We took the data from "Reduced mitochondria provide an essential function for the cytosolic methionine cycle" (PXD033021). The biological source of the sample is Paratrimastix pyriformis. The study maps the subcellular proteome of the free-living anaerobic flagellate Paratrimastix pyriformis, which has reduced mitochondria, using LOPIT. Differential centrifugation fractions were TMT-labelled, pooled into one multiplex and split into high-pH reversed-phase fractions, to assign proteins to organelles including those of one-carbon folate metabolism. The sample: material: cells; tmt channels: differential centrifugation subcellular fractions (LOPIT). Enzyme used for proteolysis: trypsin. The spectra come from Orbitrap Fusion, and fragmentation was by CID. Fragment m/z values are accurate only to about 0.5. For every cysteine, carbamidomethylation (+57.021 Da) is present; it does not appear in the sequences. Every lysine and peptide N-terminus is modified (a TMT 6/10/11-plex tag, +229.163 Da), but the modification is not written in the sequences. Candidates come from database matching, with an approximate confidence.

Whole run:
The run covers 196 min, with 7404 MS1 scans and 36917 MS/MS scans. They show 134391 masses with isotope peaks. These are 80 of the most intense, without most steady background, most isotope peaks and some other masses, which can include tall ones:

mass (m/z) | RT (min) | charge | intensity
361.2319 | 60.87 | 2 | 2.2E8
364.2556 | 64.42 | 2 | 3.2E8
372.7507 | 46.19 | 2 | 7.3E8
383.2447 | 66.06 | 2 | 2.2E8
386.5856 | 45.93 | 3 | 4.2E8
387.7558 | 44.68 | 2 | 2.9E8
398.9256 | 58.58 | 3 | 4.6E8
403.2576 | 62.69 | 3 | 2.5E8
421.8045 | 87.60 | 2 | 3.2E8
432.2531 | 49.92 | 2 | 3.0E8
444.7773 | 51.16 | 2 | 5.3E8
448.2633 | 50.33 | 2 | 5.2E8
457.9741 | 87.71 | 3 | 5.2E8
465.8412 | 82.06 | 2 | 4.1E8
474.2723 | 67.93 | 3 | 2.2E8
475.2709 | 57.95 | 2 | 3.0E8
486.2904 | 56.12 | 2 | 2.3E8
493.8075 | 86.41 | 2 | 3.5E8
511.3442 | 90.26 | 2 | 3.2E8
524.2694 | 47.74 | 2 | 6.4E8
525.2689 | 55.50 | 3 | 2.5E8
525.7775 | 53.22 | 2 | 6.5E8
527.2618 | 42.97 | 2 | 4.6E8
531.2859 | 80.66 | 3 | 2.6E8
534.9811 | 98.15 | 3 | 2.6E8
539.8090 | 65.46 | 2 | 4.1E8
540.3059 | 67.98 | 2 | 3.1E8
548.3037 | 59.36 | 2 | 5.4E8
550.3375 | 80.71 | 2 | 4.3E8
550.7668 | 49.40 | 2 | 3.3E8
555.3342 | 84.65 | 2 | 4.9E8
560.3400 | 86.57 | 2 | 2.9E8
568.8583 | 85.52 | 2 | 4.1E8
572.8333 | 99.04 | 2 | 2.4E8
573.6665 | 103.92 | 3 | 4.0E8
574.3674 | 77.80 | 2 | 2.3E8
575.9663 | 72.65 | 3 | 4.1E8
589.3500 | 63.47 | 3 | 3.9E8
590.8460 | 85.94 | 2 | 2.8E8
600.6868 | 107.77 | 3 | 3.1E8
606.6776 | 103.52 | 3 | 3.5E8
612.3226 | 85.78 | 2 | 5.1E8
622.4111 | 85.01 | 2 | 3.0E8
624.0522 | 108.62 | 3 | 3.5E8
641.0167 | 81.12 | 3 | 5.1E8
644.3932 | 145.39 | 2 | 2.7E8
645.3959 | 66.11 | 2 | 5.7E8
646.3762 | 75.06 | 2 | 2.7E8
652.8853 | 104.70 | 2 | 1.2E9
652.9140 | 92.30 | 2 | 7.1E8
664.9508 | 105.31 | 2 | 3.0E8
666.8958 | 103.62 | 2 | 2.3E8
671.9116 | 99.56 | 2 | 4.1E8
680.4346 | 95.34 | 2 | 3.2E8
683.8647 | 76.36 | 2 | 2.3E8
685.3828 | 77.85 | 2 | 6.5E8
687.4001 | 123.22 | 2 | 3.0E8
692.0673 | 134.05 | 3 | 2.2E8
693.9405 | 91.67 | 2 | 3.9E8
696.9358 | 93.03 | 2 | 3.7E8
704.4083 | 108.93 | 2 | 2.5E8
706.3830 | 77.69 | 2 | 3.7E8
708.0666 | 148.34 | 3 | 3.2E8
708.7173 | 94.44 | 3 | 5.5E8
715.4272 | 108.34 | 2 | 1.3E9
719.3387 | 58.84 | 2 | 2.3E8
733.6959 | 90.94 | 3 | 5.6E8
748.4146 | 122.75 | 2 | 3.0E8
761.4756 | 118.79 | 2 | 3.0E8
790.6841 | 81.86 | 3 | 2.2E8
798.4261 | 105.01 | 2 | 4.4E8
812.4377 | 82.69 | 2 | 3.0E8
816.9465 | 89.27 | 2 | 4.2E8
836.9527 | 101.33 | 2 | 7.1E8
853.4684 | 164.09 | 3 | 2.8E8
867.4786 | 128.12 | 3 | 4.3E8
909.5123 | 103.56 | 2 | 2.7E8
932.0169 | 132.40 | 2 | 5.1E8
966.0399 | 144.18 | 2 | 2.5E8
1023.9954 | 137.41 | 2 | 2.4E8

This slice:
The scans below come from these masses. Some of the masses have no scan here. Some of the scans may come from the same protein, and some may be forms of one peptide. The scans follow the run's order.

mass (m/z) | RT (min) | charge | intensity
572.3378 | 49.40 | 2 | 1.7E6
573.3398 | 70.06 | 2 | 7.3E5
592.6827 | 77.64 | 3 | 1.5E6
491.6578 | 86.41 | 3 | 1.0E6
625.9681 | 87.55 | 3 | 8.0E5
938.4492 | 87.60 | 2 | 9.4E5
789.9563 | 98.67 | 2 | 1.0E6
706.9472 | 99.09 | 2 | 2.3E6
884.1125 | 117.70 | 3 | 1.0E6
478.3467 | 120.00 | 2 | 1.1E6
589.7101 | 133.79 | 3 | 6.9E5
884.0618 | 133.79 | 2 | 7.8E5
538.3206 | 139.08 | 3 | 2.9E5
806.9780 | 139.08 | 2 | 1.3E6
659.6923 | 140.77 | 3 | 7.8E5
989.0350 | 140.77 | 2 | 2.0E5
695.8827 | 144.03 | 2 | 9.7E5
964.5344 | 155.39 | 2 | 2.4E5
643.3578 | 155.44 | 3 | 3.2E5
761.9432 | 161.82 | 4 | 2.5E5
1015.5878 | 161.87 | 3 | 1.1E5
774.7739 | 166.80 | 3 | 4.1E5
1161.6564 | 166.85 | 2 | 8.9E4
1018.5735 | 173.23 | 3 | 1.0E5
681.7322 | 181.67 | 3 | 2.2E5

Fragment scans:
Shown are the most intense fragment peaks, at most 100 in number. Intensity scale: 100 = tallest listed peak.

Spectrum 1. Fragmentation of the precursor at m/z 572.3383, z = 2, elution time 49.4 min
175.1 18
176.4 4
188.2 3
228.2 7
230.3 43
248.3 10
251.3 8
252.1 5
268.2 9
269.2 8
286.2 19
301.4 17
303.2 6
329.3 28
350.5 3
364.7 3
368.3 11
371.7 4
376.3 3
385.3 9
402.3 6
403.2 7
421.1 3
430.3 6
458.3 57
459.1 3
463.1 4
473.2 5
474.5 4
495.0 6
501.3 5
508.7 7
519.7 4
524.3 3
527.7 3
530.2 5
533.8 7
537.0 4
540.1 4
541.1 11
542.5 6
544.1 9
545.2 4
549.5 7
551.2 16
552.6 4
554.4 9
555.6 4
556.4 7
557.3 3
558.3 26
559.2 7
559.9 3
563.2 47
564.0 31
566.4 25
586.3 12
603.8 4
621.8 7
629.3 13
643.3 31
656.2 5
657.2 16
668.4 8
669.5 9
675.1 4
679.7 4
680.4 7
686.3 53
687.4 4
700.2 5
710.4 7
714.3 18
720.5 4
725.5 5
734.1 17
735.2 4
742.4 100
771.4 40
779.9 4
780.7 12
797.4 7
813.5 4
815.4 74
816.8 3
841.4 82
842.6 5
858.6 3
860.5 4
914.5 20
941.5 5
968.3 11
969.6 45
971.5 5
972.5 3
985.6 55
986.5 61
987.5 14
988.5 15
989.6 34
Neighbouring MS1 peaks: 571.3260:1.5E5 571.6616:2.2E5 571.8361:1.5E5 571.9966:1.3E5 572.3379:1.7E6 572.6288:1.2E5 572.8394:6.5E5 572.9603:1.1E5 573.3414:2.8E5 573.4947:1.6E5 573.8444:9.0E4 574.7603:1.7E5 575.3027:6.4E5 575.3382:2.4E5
Ions assigned: 175.1 y1+; 303.2 y2+; 402.3 y3+; 501.3 y4+; 686.3 y6+; 815.4 y7+; 329.3 b1+; 458.3 b2+; 586.3 b3+; 643.3 b4+; 742.4 b5+; 841.4 b6+; 969.6 b7+; 286.2 y2-NH3+; 385.3 y3-NH3+; 668.4 y6-H2O+; 669.5 y6-NH3+; 797.4 y7-H2O+; 301.4 a1+; 430.3 a2+; 558.3 y5+ or a3+; 563.2 p-H2O++; 459.1 b2+ isotope; 687.4 y6+ isotope
Candidates:
  VEQGVVQR (99%)

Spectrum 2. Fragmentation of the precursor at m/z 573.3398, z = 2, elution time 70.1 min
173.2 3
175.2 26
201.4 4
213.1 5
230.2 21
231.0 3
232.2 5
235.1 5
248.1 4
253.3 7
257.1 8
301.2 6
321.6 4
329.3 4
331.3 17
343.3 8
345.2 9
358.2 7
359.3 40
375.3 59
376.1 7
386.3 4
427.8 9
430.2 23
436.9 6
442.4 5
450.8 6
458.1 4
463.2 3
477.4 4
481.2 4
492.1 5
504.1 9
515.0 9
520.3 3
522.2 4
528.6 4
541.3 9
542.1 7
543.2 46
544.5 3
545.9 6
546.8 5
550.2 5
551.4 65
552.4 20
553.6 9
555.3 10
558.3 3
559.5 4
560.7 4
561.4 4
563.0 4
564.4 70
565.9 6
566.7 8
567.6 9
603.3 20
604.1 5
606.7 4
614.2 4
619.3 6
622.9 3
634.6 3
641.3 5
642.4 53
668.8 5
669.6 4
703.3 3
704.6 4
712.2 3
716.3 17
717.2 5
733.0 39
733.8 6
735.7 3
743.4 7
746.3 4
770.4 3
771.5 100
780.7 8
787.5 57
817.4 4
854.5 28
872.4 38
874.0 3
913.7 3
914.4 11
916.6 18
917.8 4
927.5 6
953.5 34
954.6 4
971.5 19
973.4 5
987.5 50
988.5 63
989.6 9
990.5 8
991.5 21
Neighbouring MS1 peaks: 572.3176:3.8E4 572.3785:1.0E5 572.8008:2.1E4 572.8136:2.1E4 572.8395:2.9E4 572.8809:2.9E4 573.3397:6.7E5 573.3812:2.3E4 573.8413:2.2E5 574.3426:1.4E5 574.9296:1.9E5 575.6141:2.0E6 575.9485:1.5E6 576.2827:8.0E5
Ions assigned: 175.2 y1+; 375.3 y3+; 504.1 y4+; 603.3 y5+; 716.3 y6+; 787.5 y7+; 359.3 b1+; 430.2 b2+; 543.2 b3+; 642.4 b4+; 771.5 b5+; 872.4 b6+; 971.5 b7+; 257.1 y2-NH3+; 358.2 y3-NH3+; 770.4 y7-NH3+; 854.5 b6-H2O+; 953.5 b7-H2O+; 331.3 a1+; 564.4 p-H2O++; 376.1 y3+ isotope; 717.2 y6+ isotope; 954.6 b7-H2O+ isotope
Candidates:
  EALVETVR (99%)

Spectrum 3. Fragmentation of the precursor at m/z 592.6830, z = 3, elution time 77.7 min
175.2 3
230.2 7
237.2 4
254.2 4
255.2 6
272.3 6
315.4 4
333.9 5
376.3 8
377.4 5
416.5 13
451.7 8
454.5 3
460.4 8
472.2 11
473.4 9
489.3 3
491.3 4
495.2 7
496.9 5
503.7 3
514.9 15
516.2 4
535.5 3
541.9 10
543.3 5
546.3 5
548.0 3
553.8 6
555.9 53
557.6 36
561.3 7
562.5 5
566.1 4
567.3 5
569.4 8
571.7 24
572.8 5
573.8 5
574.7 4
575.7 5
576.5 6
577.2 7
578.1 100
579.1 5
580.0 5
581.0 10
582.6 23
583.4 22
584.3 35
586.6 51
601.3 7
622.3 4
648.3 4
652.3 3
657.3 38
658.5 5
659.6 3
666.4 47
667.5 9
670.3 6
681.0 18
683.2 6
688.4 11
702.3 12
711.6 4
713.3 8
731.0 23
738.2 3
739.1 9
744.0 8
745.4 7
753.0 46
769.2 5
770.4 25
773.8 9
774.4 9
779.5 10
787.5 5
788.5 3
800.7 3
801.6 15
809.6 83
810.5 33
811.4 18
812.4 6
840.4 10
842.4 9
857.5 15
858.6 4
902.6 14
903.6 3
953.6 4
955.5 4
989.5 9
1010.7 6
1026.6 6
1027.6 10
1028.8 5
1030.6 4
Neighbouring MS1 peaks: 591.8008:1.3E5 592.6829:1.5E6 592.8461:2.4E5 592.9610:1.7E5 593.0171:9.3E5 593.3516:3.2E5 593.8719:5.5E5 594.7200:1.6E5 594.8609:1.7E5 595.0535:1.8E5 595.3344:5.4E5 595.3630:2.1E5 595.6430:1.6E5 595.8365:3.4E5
Ions assigned: 175.2 y1+; 272.3 y2+; 472.2 y4+; 569.4 y5+; 666.4 y6+; 460.4 y8++; 681.0 y13++; 657.3 b5+; 770.4 b6+; 857.5 b7+; 555.9 b9++; 702.3 b12++; 753.0 b13++; 801.6 b14++; 989.5 y9-NH3+; 744.0 b13-H2O++; 586.6 p-H2O+++; 667.5 y6+ isotope; 858.6 b7+ isotope
Candidates:
  GEGLAISPRPPVTPR (99%)

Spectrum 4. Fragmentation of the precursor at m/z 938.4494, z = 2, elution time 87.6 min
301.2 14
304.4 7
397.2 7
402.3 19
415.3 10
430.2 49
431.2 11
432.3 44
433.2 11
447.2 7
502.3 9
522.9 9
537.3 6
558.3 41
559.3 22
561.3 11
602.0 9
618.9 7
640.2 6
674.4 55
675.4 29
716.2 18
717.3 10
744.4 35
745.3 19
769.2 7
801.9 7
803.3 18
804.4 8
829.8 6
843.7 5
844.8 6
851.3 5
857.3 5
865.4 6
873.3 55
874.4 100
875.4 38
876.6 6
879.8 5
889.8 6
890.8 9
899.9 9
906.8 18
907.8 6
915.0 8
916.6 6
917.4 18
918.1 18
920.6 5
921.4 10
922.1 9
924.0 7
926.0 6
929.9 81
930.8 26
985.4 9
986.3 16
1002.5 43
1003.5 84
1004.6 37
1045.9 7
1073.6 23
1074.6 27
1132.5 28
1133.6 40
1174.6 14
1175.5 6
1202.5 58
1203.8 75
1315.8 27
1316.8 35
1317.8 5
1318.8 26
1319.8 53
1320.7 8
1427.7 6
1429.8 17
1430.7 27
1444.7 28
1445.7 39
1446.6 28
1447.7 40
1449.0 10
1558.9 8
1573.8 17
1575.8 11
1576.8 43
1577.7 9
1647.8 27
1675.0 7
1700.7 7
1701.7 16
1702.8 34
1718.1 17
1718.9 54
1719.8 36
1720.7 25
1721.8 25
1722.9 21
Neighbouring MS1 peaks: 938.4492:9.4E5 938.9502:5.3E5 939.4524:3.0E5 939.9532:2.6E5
Ions assigned: 432.3 y3+; 561.3 y4+; 674.4 y5+; 803.3 y6+; 874.4 y7+; 1003.5 y8+; 502.3 y8++; 1132.5 y9+; 1446.6 y11+; 1575.8 y12+; 301.2 b1+; 430.2 b2+; 558.3 b3+; 744.4 b4+; 873.3 b5+; 1002.5 b6+; 1073.6 b7+; 1202.5 b8+; 1315.8 b9+; 1444.7 b10+; 1701.7 b12+; 857.3 y7-NH3+; 1427.7 b10-NH3+; 402.3 a2+; 929.9 p-H2O++; 431.2 b2+ isotope; 433.2 y3+ isotope; 675.4 y5+ isotope; 745.3 b4+ isotope; 804.4 y6+ isotope; 875.4 y7+ isotope; 1004.6 y8+ isotope
Candidates:
  AEQWEEAELEQER (99%)

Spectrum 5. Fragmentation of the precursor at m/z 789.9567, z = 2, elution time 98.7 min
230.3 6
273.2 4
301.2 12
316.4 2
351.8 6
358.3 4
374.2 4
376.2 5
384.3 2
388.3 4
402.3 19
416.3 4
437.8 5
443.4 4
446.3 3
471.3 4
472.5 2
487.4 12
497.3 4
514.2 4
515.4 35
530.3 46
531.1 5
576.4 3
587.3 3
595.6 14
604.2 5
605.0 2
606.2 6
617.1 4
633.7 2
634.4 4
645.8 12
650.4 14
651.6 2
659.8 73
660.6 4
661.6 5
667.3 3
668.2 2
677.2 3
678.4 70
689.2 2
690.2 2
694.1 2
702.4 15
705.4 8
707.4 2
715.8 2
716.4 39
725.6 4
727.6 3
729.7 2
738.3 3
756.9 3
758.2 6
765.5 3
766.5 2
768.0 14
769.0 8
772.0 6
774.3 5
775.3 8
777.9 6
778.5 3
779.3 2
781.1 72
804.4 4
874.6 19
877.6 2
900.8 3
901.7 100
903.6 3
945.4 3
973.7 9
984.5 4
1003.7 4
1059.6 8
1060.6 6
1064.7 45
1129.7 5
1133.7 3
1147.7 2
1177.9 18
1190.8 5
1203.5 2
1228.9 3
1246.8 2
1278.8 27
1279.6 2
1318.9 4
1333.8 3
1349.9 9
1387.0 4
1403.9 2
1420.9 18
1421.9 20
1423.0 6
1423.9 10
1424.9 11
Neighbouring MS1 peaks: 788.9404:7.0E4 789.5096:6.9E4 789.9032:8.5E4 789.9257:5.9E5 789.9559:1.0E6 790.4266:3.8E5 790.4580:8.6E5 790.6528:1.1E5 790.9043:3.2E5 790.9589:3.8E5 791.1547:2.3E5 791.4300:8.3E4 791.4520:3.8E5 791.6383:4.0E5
Ions assigned: 705.4 y7+; 804.4 y8+; 901.7 y9+; 1064.7 y10+; 1177.9 y11+; 1278.8 y12+; 301.2 b1+; 402.3 b2+; 515.4 b3+; 678.4 b4+; 874.6 b6+; 973.7 b7+; 1147.7 b9+; 1246.8 b10+; 1333.8 b11+; 384.3 b2-H2O+; 497.3 b3-H2O+; 1129.7 b9-H2O+; 1228.9 b10-H2O+; 1387.0 b12-H2O+; 273.2 a1+; 374.2 a2+; 487.4 a3+; 650.4 a4+; 781.1 p-H2O++; 1279.6 y12+ isotope
Candidates:
  ATLYPVVSSVSAR (99%)

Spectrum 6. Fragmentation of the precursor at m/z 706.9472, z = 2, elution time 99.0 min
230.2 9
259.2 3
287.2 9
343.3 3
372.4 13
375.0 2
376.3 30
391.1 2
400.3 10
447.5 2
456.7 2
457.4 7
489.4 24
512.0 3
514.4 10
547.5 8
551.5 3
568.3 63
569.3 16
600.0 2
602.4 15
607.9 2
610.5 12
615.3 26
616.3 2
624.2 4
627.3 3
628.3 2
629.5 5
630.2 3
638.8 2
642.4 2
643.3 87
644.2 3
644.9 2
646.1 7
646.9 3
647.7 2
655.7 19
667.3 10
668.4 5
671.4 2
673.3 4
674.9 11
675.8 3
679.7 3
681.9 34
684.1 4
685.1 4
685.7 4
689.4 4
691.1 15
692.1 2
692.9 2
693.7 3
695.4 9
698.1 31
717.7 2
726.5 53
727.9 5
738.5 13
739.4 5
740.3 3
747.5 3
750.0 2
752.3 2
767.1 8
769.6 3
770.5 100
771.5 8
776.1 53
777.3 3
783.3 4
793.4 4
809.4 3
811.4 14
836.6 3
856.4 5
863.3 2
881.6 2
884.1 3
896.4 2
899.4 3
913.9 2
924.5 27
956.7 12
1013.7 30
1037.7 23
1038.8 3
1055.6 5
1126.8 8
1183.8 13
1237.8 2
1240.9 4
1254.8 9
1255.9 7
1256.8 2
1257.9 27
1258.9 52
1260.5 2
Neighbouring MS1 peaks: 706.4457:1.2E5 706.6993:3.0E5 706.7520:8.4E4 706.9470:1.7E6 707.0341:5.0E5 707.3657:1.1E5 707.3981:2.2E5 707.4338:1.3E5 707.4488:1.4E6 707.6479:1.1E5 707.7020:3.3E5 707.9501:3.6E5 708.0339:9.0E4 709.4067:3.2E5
Ions assigned: 376.3 y1+; 489.4 y2+; 602.4 y3+; 770.5 y5+; 643.3 b4+; 811.4 b6+; 924.5 b7+; 568.3 b3-H2O+; 793.4 b6-H2O+; 615.3 a4+; 1037.7 b8+ or y8-NH3+; 698.1 p-H2O++; 644.2 b4+ isotope; 771.5 y5+ isotope
Candidates:
  EQVGAPLLK (30%)
  EQVGALPLK (25%)

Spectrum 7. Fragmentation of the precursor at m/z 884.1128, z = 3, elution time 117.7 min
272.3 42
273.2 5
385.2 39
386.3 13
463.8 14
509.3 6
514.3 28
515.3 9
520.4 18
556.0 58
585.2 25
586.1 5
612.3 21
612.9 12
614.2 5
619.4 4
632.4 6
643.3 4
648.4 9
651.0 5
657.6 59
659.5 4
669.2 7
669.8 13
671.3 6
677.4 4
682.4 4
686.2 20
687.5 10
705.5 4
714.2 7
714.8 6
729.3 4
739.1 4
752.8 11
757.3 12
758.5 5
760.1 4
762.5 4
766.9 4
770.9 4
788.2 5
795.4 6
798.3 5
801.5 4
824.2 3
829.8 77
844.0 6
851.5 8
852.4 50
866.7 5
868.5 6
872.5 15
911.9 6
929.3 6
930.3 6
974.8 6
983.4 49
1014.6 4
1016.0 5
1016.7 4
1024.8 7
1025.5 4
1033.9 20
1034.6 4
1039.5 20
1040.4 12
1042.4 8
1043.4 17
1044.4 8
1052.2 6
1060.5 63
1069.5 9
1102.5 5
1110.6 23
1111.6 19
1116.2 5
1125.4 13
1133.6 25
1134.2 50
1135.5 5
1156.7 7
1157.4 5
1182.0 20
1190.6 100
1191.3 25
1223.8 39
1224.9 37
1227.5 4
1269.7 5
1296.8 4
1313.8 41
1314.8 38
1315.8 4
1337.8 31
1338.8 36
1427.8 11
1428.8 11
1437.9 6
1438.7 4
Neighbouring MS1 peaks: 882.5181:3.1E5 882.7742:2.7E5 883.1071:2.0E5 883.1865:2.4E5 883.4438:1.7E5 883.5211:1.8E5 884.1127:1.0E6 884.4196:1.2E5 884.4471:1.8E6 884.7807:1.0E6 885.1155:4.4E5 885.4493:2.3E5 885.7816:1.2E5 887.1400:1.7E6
Ions assigned: 272.3 y2+; 385.2 y3+; 514.3 y4+; 585.2 y5+; 686.2 y6+; 757.3 y7+; 1014.6 y9+; 1313.8 y12+; 657.6 y12++; 1427.8 y13+; 770.9 y14++; 643.3 b3+; 463.8 b6++; 1039.5 b7+; 520.4 b7++; 1110.6 b8+; 1223.8 b9+; 612.3 b9++; 1337.8 b10+; 983.4 b16++; 1033.9 b17++; 1133.6 b19++; 1190.6 b20++; 868.5 y8-NH3+; 648.4 y12-H2O++; 682.4 b4-H2O+; 556.0 b8++ or b2+; 386.3 y3+ isotope; 515.3 y4+ isotope; 586.1 y5+ isotope; 1040.4 b7+ isotope; 1111.6 b8+ isotope; 1224.9 b9+ isotope; 1314.8 y12+ isotope; 1428.8 y13+ isotope
Candidates:
  YYSGEPLALNPDSEQATAEIPR (99%)

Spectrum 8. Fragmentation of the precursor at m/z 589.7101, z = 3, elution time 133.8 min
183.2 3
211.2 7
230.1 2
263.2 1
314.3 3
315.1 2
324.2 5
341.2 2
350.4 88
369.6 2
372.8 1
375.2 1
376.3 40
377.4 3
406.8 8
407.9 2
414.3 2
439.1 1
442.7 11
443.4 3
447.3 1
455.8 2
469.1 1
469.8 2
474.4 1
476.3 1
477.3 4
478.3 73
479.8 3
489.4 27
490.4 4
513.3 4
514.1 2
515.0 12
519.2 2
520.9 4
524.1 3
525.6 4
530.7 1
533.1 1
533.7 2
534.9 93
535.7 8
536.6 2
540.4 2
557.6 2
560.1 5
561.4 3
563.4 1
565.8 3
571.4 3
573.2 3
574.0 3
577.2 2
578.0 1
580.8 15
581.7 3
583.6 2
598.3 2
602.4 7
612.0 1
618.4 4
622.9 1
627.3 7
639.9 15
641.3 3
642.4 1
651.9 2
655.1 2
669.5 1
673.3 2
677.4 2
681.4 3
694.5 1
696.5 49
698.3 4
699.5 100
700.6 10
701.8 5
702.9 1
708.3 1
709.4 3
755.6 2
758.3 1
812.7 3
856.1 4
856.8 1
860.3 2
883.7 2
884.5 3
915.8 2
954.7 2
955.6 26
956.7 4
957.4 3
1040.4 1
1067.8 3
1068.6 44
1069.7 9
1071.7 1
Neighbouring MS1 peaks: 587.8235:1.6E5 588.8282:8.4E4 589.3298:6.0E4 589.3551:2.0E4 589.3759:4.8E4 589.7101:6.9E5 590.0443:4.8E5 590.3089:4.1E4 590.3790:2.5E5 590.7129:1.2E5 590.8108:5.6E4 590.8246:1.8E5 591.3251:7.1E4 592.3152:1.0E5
Ions assigned: 376.3 y1+; 489.4 y2+; 602.4 y3+; 699.5 y4+; 350.4 y4++; 812.7 y5+; 406.8 y5++; 513.3 b3+; 755.6 b5+; 884.5 b6+; 955.6 b7+; 478.3 b7++; 1068.6 b8+; 534.9 b8++; 639.9 b10++; 696.5 b11++; 681.4 y4-H2O+; 442.7 b6++ or y6++; 377.4 y1+ isotope; 490.4 y2+ isotope; 700.6 y4+ isotope; 956.7 b7+ isotope; 1069.7 b8+ isotope
Candidates:
  GLLQNEALPLLK (99%)

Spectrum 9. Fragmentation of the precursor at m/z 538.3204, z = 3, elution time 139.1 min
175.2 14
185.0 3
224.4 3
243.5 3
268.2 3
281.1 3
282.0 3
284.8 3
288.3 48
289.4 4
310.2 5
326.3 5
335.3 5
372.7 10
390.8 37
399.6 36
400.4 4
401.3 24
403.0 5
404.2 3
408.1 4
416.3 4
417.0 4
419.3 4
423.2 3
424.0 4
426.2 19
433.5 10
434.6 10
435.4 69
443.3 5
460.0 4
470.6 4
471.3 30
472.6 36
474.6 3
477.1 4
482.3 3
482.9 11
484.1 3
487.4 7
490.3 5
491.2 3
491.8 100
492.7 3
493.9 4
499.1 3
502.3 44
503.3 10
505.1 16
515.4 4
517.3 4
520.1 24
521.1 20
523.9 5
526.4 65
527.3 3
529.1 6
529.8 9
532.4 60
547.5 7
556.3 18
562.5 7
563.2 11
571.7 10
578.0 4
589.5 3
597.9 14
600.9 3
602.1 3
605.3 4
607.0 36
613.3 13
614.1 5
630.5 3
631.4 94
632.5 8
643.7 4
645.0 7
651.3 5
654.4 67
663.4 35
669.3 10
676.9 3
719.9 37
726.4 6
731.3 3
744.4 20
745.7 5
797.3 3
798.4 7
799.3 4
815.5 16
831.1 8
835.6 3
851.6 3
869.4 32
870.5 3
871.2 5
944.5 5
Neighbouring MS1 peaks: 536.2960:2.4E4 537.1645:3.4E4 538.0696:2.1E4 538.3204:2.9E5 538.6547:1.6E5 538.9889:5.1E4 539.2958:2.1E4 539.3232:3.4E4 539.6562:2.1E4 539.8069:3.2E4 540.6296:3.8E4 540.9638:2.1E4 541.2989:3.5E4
Ions assigned: 175.2 y1+; 288.3 y2+; 401.3 y3+; 502.3 y4+; 631.4 y5+; 744.4 y6+; 372.7 y6++; 815.5 y7+; 944.5 y8+; 472.6 y8++; 571.7 y10++; 471.3 b3+; 669.3 b5+; 399.6 b6++; 869.4 b7+; 435.4 b7++; 491.8 b8++; 556.3 b9++; 607.0 b10++; 663.4 b11++; 719.9 b12++; 613.3 y5-H2O+; 390.8 b6-H2O++; 426.2 b7-H2O++; 482.9 b8-H2O++; 597.9 b10-H2O++; 654.4 b11-H2O++; 443.3 a3+; 532.4 p-H2O+++; 503.3 y4+ isotope; 614.1 y5-H2O+ isotope; 632.5 y5+ isotope; 870.5 b7+ isotope
Candidates:
  GAIPTEAIETLLR (99%)

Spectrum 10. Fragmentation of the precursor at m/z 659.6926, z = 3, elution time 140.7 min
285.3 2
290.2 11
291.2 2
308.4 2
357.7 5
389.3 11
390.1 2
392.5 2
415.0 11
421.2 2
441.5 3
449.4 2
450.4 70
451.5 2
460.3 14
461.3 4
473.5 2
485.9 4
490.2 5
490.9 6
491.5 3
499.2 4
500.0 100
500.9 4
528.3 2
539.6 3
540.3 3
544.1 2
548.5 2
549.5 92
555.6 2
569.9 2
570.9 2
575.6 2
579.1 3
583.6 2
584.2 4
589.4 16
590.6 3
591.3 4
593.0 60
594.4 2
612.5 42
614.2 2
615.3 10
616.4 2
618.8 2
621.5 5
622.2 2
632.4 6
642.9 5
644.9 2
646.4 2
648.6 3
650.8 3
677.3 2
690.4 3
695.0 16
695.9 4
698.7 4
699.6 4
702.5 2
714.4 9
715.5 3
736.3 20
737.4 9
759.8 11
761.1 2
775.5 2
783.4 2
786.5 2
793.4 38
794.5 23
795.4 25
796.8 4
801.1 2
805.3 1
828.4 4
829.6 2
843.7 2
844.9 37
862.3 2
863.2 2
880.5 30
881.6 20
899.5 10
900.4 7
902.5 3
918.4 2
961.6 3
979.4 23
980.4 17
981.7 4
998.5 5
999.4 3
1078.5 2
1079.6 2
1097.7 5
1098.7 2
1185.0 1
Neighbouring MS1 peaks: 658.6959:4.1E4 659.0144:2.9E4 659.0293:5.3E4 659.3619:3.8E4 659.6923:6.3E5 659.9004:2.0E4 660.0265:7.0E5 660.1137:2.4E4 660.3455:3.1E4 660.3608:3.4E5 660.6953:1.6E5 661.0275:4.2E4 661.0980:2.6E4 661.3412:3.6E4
Ions assigned: 290.2 y2+; 389.3 y3+; 460.3 y4+; 589.4 y5+; 736.3 y6+; 793.4 y7+; 880.5 y8+; 979.4 y9+; 490.2 y9++; 1078.5 y10+; 632.4 y12++; 615.3 b4+; 714.4 b5+; 828.4 b6+; 415.0 b6++; 899.5 b7+; 450.4 b7++; 998.5 b8+; 500.0 b8++; 1097.7 b9+; 549.5 b9++; 593.0 b10++; 695.0 b12++; 759.8 b13++; 795.4 b14++; 844.9 b15++; 612.5 b11-H2O++; 461.3 y4+ isotope; 590.6 y5+ isotope; 616.4 b4+ isotope; 715.5 b5+ isotope; 737.4 y6+ isotope; 794.5 y7+ isotope; 829.6 b6+ isotope; 881.6 y8+ isotope; 900.4 b7+ isotope; 980.4 y9+ isotope; 999.4 b8+ isotope; 1098.7 b9+ isotope
Candidates:
  VTNAVNAVVSGFEAVDR (99%)

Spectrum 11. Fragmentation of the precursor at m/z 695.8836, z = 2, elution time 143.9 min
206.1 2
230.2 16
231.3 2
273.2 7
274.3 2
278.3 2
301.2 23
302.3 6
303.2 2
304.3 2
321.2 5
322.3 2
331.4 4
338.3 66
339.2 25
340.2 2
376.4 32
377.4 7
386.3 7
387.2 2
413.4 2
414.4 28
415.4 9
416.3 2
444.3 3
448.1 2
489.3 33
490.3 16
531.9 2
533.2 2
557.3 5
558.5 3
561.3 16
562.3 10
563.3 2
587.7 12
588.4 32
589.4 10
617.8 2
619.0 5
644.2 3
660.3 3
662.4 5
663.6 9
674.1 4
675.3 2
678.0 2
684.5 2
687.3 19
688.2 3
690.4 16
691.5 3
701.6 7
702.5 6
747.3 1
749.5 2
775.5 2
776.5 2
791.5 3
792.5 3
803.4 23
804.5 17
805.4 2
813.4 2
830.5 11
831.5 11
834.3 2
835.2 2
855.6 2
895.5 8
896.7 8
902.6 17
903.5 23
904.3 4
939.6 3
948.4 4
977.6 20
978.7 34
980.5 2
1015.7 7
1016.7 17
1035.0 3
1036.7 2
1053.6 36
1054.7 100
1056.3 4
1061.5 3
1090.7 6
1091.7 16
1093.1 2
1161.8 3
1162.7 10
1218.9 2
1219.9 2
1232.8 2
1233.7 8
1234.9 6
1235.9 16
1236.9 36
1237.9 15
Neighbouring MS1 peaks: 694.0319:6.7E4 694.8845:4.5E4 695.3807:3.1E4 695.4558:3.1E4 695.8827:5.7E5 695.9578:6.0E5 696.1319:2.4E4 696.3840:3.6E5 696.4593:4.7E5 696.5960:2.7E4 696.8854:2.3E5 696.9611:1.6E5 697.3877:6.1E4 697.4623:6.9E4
Ions assigned: 338.3 y2+; 331.4 b1+; 444.3 b2+; 557.3 b3+; 644.2 b4+; 791.5 b5+; 1053.6 b7+; 321.2 y2-NH3+
Candidates:
  TLLSFFDYR (55%)

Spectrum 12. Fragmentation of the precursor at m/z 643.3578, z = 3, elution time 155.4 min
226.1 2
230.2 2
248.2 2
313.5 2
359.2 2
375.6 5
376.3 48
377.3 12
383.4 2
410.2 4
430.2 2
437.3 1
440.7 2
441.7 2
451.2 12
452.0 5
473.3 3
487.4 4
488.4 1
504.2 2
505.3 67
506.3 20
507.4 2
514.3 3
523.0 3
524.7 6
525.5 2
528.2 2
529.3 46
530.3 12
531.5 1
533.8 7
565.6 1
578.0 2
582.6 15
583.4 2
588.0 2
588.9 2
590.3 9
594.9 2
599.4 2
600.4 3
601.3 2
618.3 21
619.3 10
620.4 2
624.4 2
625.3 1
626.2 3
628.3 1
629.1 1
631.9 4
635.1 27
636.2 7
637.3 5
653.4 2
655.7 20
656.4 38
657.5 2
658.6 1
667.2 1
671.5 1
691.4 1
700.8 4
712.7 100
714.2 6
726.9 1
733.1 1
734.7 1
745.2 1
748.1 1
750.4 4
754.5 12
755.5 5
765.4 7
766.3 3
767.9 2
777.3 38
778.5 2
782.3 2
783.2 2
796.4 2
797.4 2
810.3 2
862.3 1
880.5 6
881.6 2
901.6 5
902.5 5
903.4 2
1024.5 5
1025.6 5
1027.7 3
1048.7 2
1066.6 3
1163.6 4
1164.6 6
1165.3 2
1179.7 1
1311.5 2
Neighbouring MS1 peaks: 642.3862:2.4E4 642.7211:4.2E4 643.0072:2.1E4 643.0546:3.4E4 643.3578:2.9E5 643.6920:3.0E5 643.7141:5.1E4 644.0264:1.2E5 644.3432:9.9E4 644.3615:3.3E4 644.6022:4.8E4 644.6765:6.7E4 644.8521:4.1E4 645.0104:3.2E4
Ions assigned: 376.3 y1+; 505.3 y2+; 618.3 y3+; 880.5 y5+; 514.3 y6++; 588.0 y7++; 430.2 b2+; 529.3 b3+; 754.5 b5+; 901.6 b6+; 451.2 b6++; 1163.6 b8+; 582.6 b8++; 655.7 b9++; 712.7 b10++; 777.3 b11++; 487.4 y2-H2O+; 600.4 y3-H2O+; 767.9 b11-H2O++; 377.3 y1+ isotope; 488.4 y2-H2O+ isotope; 506.3 y2+ isotope; 530.3 b3+ isotope; 619.3 y3+ isotope; 755.5 b5+ isotope; 881.6 y5+ isotope
Candidates:
  EAVPQFFDFLEK (99%)

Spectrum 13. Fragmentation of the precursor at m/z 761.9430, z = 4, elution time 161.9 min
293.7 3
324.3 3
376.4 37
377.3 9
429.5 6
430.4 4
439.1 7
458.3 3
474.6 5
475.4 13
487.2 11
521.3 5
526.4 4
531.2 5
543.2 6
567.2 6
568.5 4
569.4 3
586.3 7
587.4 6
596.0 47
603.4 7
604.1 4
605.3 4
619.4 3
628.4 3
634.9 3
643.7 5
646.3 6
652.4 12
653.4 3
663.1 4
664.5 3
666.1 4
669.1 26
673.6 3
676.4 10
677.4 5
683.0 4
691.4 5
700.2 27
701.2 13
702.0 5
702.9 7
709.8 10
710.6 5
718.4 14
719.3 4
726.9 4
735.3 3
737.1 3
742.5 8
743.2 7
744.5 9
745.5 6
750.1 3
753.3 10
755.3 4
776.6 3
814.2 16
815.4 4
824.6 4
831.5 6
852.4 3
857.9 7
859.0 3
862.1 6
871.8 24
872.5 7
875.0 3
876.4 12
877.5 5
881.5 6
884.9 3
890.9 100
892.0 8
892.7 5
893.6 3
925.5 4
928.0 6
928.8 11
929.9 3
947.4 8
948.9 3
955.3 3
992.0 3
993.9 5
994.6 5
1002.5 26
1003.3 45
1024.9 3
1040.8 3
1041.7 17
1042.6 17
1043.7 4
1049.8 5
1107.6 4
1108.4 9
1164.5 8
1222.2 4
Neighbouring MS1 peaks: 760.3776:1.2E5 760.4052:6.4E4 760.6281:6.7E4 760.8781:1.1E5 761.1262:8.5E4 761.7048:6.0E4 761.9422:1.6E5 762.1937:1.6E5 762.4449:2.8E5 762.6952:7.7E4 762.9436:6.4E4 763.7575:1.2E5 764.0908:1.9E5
Ions assigned: 376.4 y1+; 475.4 y2+; 603.4 y3+; 718.4 y4+; 831.5 y5+; 1041.7 y7+; 814.2 y10++; 871.8 y11++; 605.3 b3+; 676.4 b4+; 876.4 b6+; 596.0 b9++; 652.4 b10++; 709.8 b11++; 1002.5 b14++; 700.2 y8++ or y14+++; 377.3 y1+ isotope; 677.4 b4+ isotope; 719.3 y4+ isotope; 877.5 b6+ isotope
Candidates:
  DLFASIANELDVEKPILDQVK (99%)

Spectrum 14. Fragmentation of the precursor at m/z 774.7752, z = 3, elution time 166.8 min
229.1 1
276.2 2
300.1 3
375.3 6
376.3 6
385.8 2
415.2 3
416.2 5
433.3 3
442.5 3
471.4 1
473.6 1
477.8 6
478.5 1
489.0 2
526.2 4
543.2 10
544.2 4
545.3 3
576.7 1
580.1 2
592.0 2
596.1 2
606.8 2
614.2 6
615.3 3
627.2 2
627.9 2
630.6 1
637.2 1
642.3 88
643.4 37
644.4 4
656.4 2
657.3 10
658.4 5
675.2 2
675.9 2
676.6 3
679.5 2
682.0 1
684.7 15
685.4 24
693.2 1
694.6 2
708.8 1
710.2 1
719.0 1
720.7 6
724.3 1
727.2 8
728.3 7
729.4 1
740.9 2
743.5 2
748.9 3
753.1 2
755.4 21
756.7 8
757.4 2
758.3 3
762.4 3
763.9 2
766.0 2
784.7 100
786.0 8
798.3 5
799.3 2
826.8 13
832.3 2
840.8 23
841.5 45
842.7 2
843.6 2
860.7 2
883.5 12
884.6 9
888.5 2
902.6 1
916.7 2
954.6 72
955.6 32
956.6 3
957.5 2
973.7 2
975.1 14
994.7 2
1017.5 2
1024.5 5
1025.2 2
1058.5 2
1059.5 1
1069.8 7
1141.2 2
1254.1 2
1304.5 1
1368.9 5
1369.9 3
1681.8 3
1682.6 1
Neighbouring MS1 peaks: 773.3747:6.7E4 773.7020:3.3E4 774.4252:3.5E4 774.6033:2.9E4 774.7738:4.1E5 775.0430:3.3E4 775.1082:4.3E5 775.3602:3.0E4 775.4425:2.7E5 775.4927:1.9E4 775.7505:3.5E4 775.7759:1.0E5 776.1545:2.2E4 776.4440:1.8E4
Ions assigned: 276.2 y2+; 375.3 y3+; 642.3 y6+; 755.4 y7+; 826.8 y8+; 720.7 y14++; 657.3 b4+; 883.5 b6+; 748.9 b12++; 784.7 b13++; 840.8 b14++; 684.7 y13++ or b11++; 954.6 y9+ or b7+; 643.4 y6+ isotope; 658.4 b4+ isotope
Candidates:
  QLADLLAPMADQALPGLVTR (99%)

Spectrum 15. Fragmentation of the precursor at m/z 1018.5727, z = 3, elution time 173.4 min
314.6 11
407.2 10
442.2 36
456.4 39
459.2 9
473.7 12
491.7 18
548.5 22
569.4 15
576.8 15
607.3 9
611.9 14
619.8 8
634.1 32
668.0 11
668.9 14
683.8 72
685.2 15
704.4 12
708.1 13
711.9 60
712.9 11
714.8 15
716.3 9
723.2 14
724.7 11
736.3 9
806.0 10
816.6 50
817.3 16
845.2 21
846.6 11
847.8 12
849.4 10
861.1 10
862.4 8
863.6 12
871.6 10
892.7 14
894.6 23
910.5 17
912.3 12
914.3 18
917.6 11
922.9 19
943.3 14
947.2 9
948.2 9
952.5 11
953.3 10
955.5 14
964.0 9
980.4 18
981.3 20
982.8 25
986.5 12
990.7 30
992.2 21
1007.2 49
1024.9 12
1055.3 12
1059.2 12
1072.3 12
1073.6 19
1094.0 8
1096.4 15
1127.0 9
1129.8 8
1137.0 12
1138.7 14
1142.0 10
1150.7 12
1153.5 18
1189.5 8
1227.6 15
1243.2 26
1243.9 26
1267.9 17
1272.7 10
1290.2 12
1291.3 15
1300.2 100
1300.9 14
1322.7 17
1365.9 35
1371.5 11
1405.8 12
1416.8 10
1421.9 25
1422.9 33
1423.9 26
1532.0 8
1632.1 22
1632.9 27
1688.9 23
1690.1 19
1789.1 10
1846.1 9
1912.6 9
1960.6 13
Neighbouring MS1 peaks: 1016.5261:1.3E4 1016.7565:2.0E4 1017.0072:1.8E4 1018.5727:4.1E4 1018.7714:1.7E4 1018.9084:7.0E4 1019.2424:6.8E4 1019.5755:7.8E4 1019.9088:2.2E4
Ions assigned: 456.4 y4+; 569.4 y5+; 910.5 y8+; 1421.9 y13+; 1632.1 y15+; 816.6 y15++; 1688.9 y16+; 845.2 y16++; 894.6 y17++; 980.4 y19++; 442.2 b6++; 982.8 b7+; 576.8 b9++; 634.1 b10++; 1365.9 b11+; 683.8 b11++; 1422.9 b12+; 1632.9 b14+; 817.3 b14++; 1137.0 b20++; 1243.2 b22++; 1300.2 b23++; 892.7 y8-H2O+; 1405.8 b12-NH3+; 1423.9 b12+ isotope; 1690.1 y16+ isotope
Candidates:
  CTHALAVLGNVGPLPDDLAELVLPLAR (99%)

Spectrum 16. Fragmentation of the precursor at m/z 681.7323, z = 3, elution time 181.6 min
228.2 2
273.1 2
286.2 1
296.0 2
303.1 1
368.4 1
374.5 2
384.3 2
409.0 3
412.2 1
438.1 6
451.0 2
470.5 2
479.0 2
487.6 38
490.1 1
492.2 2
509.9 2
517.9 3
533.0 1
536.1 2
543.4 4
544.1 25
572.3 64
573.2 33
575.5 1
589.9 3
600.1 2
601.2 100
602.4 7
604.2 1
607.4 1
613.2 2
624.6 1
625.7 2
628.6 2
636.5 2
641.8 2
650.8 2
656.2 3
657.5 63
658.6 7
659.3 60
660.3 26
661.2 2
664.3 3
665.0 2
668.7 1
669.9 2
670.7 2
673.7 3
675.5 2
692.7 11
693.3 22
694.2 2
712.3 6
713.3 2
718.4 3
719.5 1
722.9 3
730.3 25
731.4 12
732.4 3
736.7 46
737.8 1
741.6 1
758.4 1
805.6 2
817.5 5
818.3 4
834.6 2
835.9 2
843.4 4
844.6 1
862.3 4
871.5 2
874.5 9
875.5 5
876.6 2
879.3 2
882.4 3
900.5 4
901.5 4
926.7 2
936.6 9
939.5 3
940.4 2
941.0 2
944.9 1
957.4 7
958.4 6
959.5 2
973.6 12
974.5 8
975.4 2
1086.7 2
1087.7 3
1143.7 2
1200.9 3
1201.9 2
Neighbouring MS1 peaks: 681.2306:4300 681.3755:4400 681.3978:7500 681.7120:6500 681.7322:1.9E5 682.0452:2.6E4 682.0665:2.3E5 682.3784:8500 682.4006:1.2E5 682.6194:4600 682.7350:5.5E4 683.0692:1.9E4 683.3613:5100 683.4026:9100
Ions assigned: 572.3 y5+; 659.3 y6+; 730.3 y7+; 843.4 y8+; 900.5 y9+; 957.4 y10+; 492.2 b2+; 718.4 b4+; 817.5 b5+; 874.5 b6+; 973.6 b7+; 544.1 b8++; 601.2 b10++; 657.5 b11++; 693.3 b12++; 736.7 b13++; 712.3 y7-H2O+; 882.4 y9-H2O+; 660.3 y6+ isotope; 719.5 b4+ isotope; 731.4 y7+ isotope; 844.6 y8+ isotope; 875.5 b6+ isotope; 974.5 b7+ isotope
Candidates:
  FDLLVGVLGGLASPTAQR (99%)

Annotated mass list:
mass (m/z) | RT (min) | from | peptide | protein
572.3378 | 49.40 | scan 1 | VEQGVVQR | Uncharacterized protein (A0ABQ8US66)
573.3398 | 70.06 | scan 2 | EALVETVR | Uncharacterized protein (A0ABQ8US66)
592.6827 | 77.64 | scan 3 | GEGLAISPRPPVTPR | Uncharacterized protein (A0ABQ8US66)
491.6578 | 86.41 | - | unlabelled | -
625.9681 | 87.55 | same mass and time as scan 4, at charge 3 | AEQWEEAELEQER | Uncharacterized protein (A0ABQ8US66)
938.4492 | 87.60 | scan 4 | AEQWEEAELEQER | Uncharacterized protein (A0ABQ8US66)
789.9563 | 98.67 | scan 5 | ATLYPVVSSVSAR | Uncharacterized protein (A0ABQ8US66)
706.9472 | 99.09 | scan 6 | EQVGAPLLK (only a guess) | -
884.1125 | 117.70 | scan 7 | YYSGEPLALNPDSEQATAEIPR | Uncharacterized protein (A0ABQ8US66)
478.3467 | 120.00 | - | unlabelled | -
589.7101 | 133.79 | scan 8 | GLLQNEALPLLK | Uncharacterized protein (A0ABQ8US66)
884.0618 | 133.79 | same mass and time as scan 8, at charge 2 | GLLQNEALPLLK | Uncharacterized protein (A0ABQ8US66)
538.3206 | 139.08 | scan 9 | GAIPTEAIETLLR | Uncharacterized protein (A0ABQ8US66)
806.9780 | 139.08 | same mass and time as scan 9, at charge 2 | GAIPTEAIETLLR | Uncharacterized protein (A0ABQ8US66)
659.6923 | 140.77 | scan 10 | VTNAVNAVVSGFEAVDR | Uncharacterized protein (A0ABQ8US66)
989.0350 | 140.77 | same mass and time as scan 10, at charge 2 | VTNAVNAVVSGFEAVDR | Uncharacterized protein (A0ABQ8US66)
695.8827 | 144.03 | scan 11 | TLLSFFDYR (uncertain) | Uncharacterized protein (A0ABQ8US66), if the peptide is right
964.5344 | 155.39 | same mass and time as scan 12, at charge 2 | EAVPQFFDFLEK | Uncharacterized protein (A0ABQ8US66)
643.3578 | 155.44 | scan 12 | EAVPQFFDFLEK | Uncharacterized protein (A0ABQ8US66)
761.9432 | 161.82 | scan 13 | DLFASIANELDVEKPILDQVK | Uncharacterized protein (A0ABQ8US66)
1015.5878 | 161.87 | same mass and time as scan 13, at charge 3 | DLFASIANELDVEKPILDQVK | Uncharacterized protein (A0ABQ8US66)
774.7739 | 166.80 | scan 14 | QLADLLAPMADQALPGLVTR | Uncharacterized protein (A0ABQ8US66)
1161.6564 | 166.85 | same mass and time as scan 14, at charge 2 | QLADLLAPMADQALPGLVTR | Uncharacterized protein (A0ABQ8US66)
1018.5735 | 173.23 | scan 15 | CTHALAVLGNVGPLPDDLAELVLPLAR | Uncharacterized protein (A0ABQ8US66)
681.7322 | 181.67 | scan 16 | FDLLVGVLGGLASPTAQR | Uncharacterized protein (A0ABQ8US66)

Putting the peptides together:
- Scans 1, 2, 3, 4, 5, 7, 8, 9, 10, 12, 13, 14, 15 and 16: 14 peptides of Uncharacterized protein (PAPYR_1802, A0ABQ8US66). These scans cover residues 3-24, 322-336, 444-461, 513-525, 806-832, 1253-1264, 1300-1316, 1885-1892, 2360-2379, 2390-2402, 2414-2434, 2465-2477, 3308-3319 and 3953-3960 of its 9875 residues. Scan 11 may belong here too.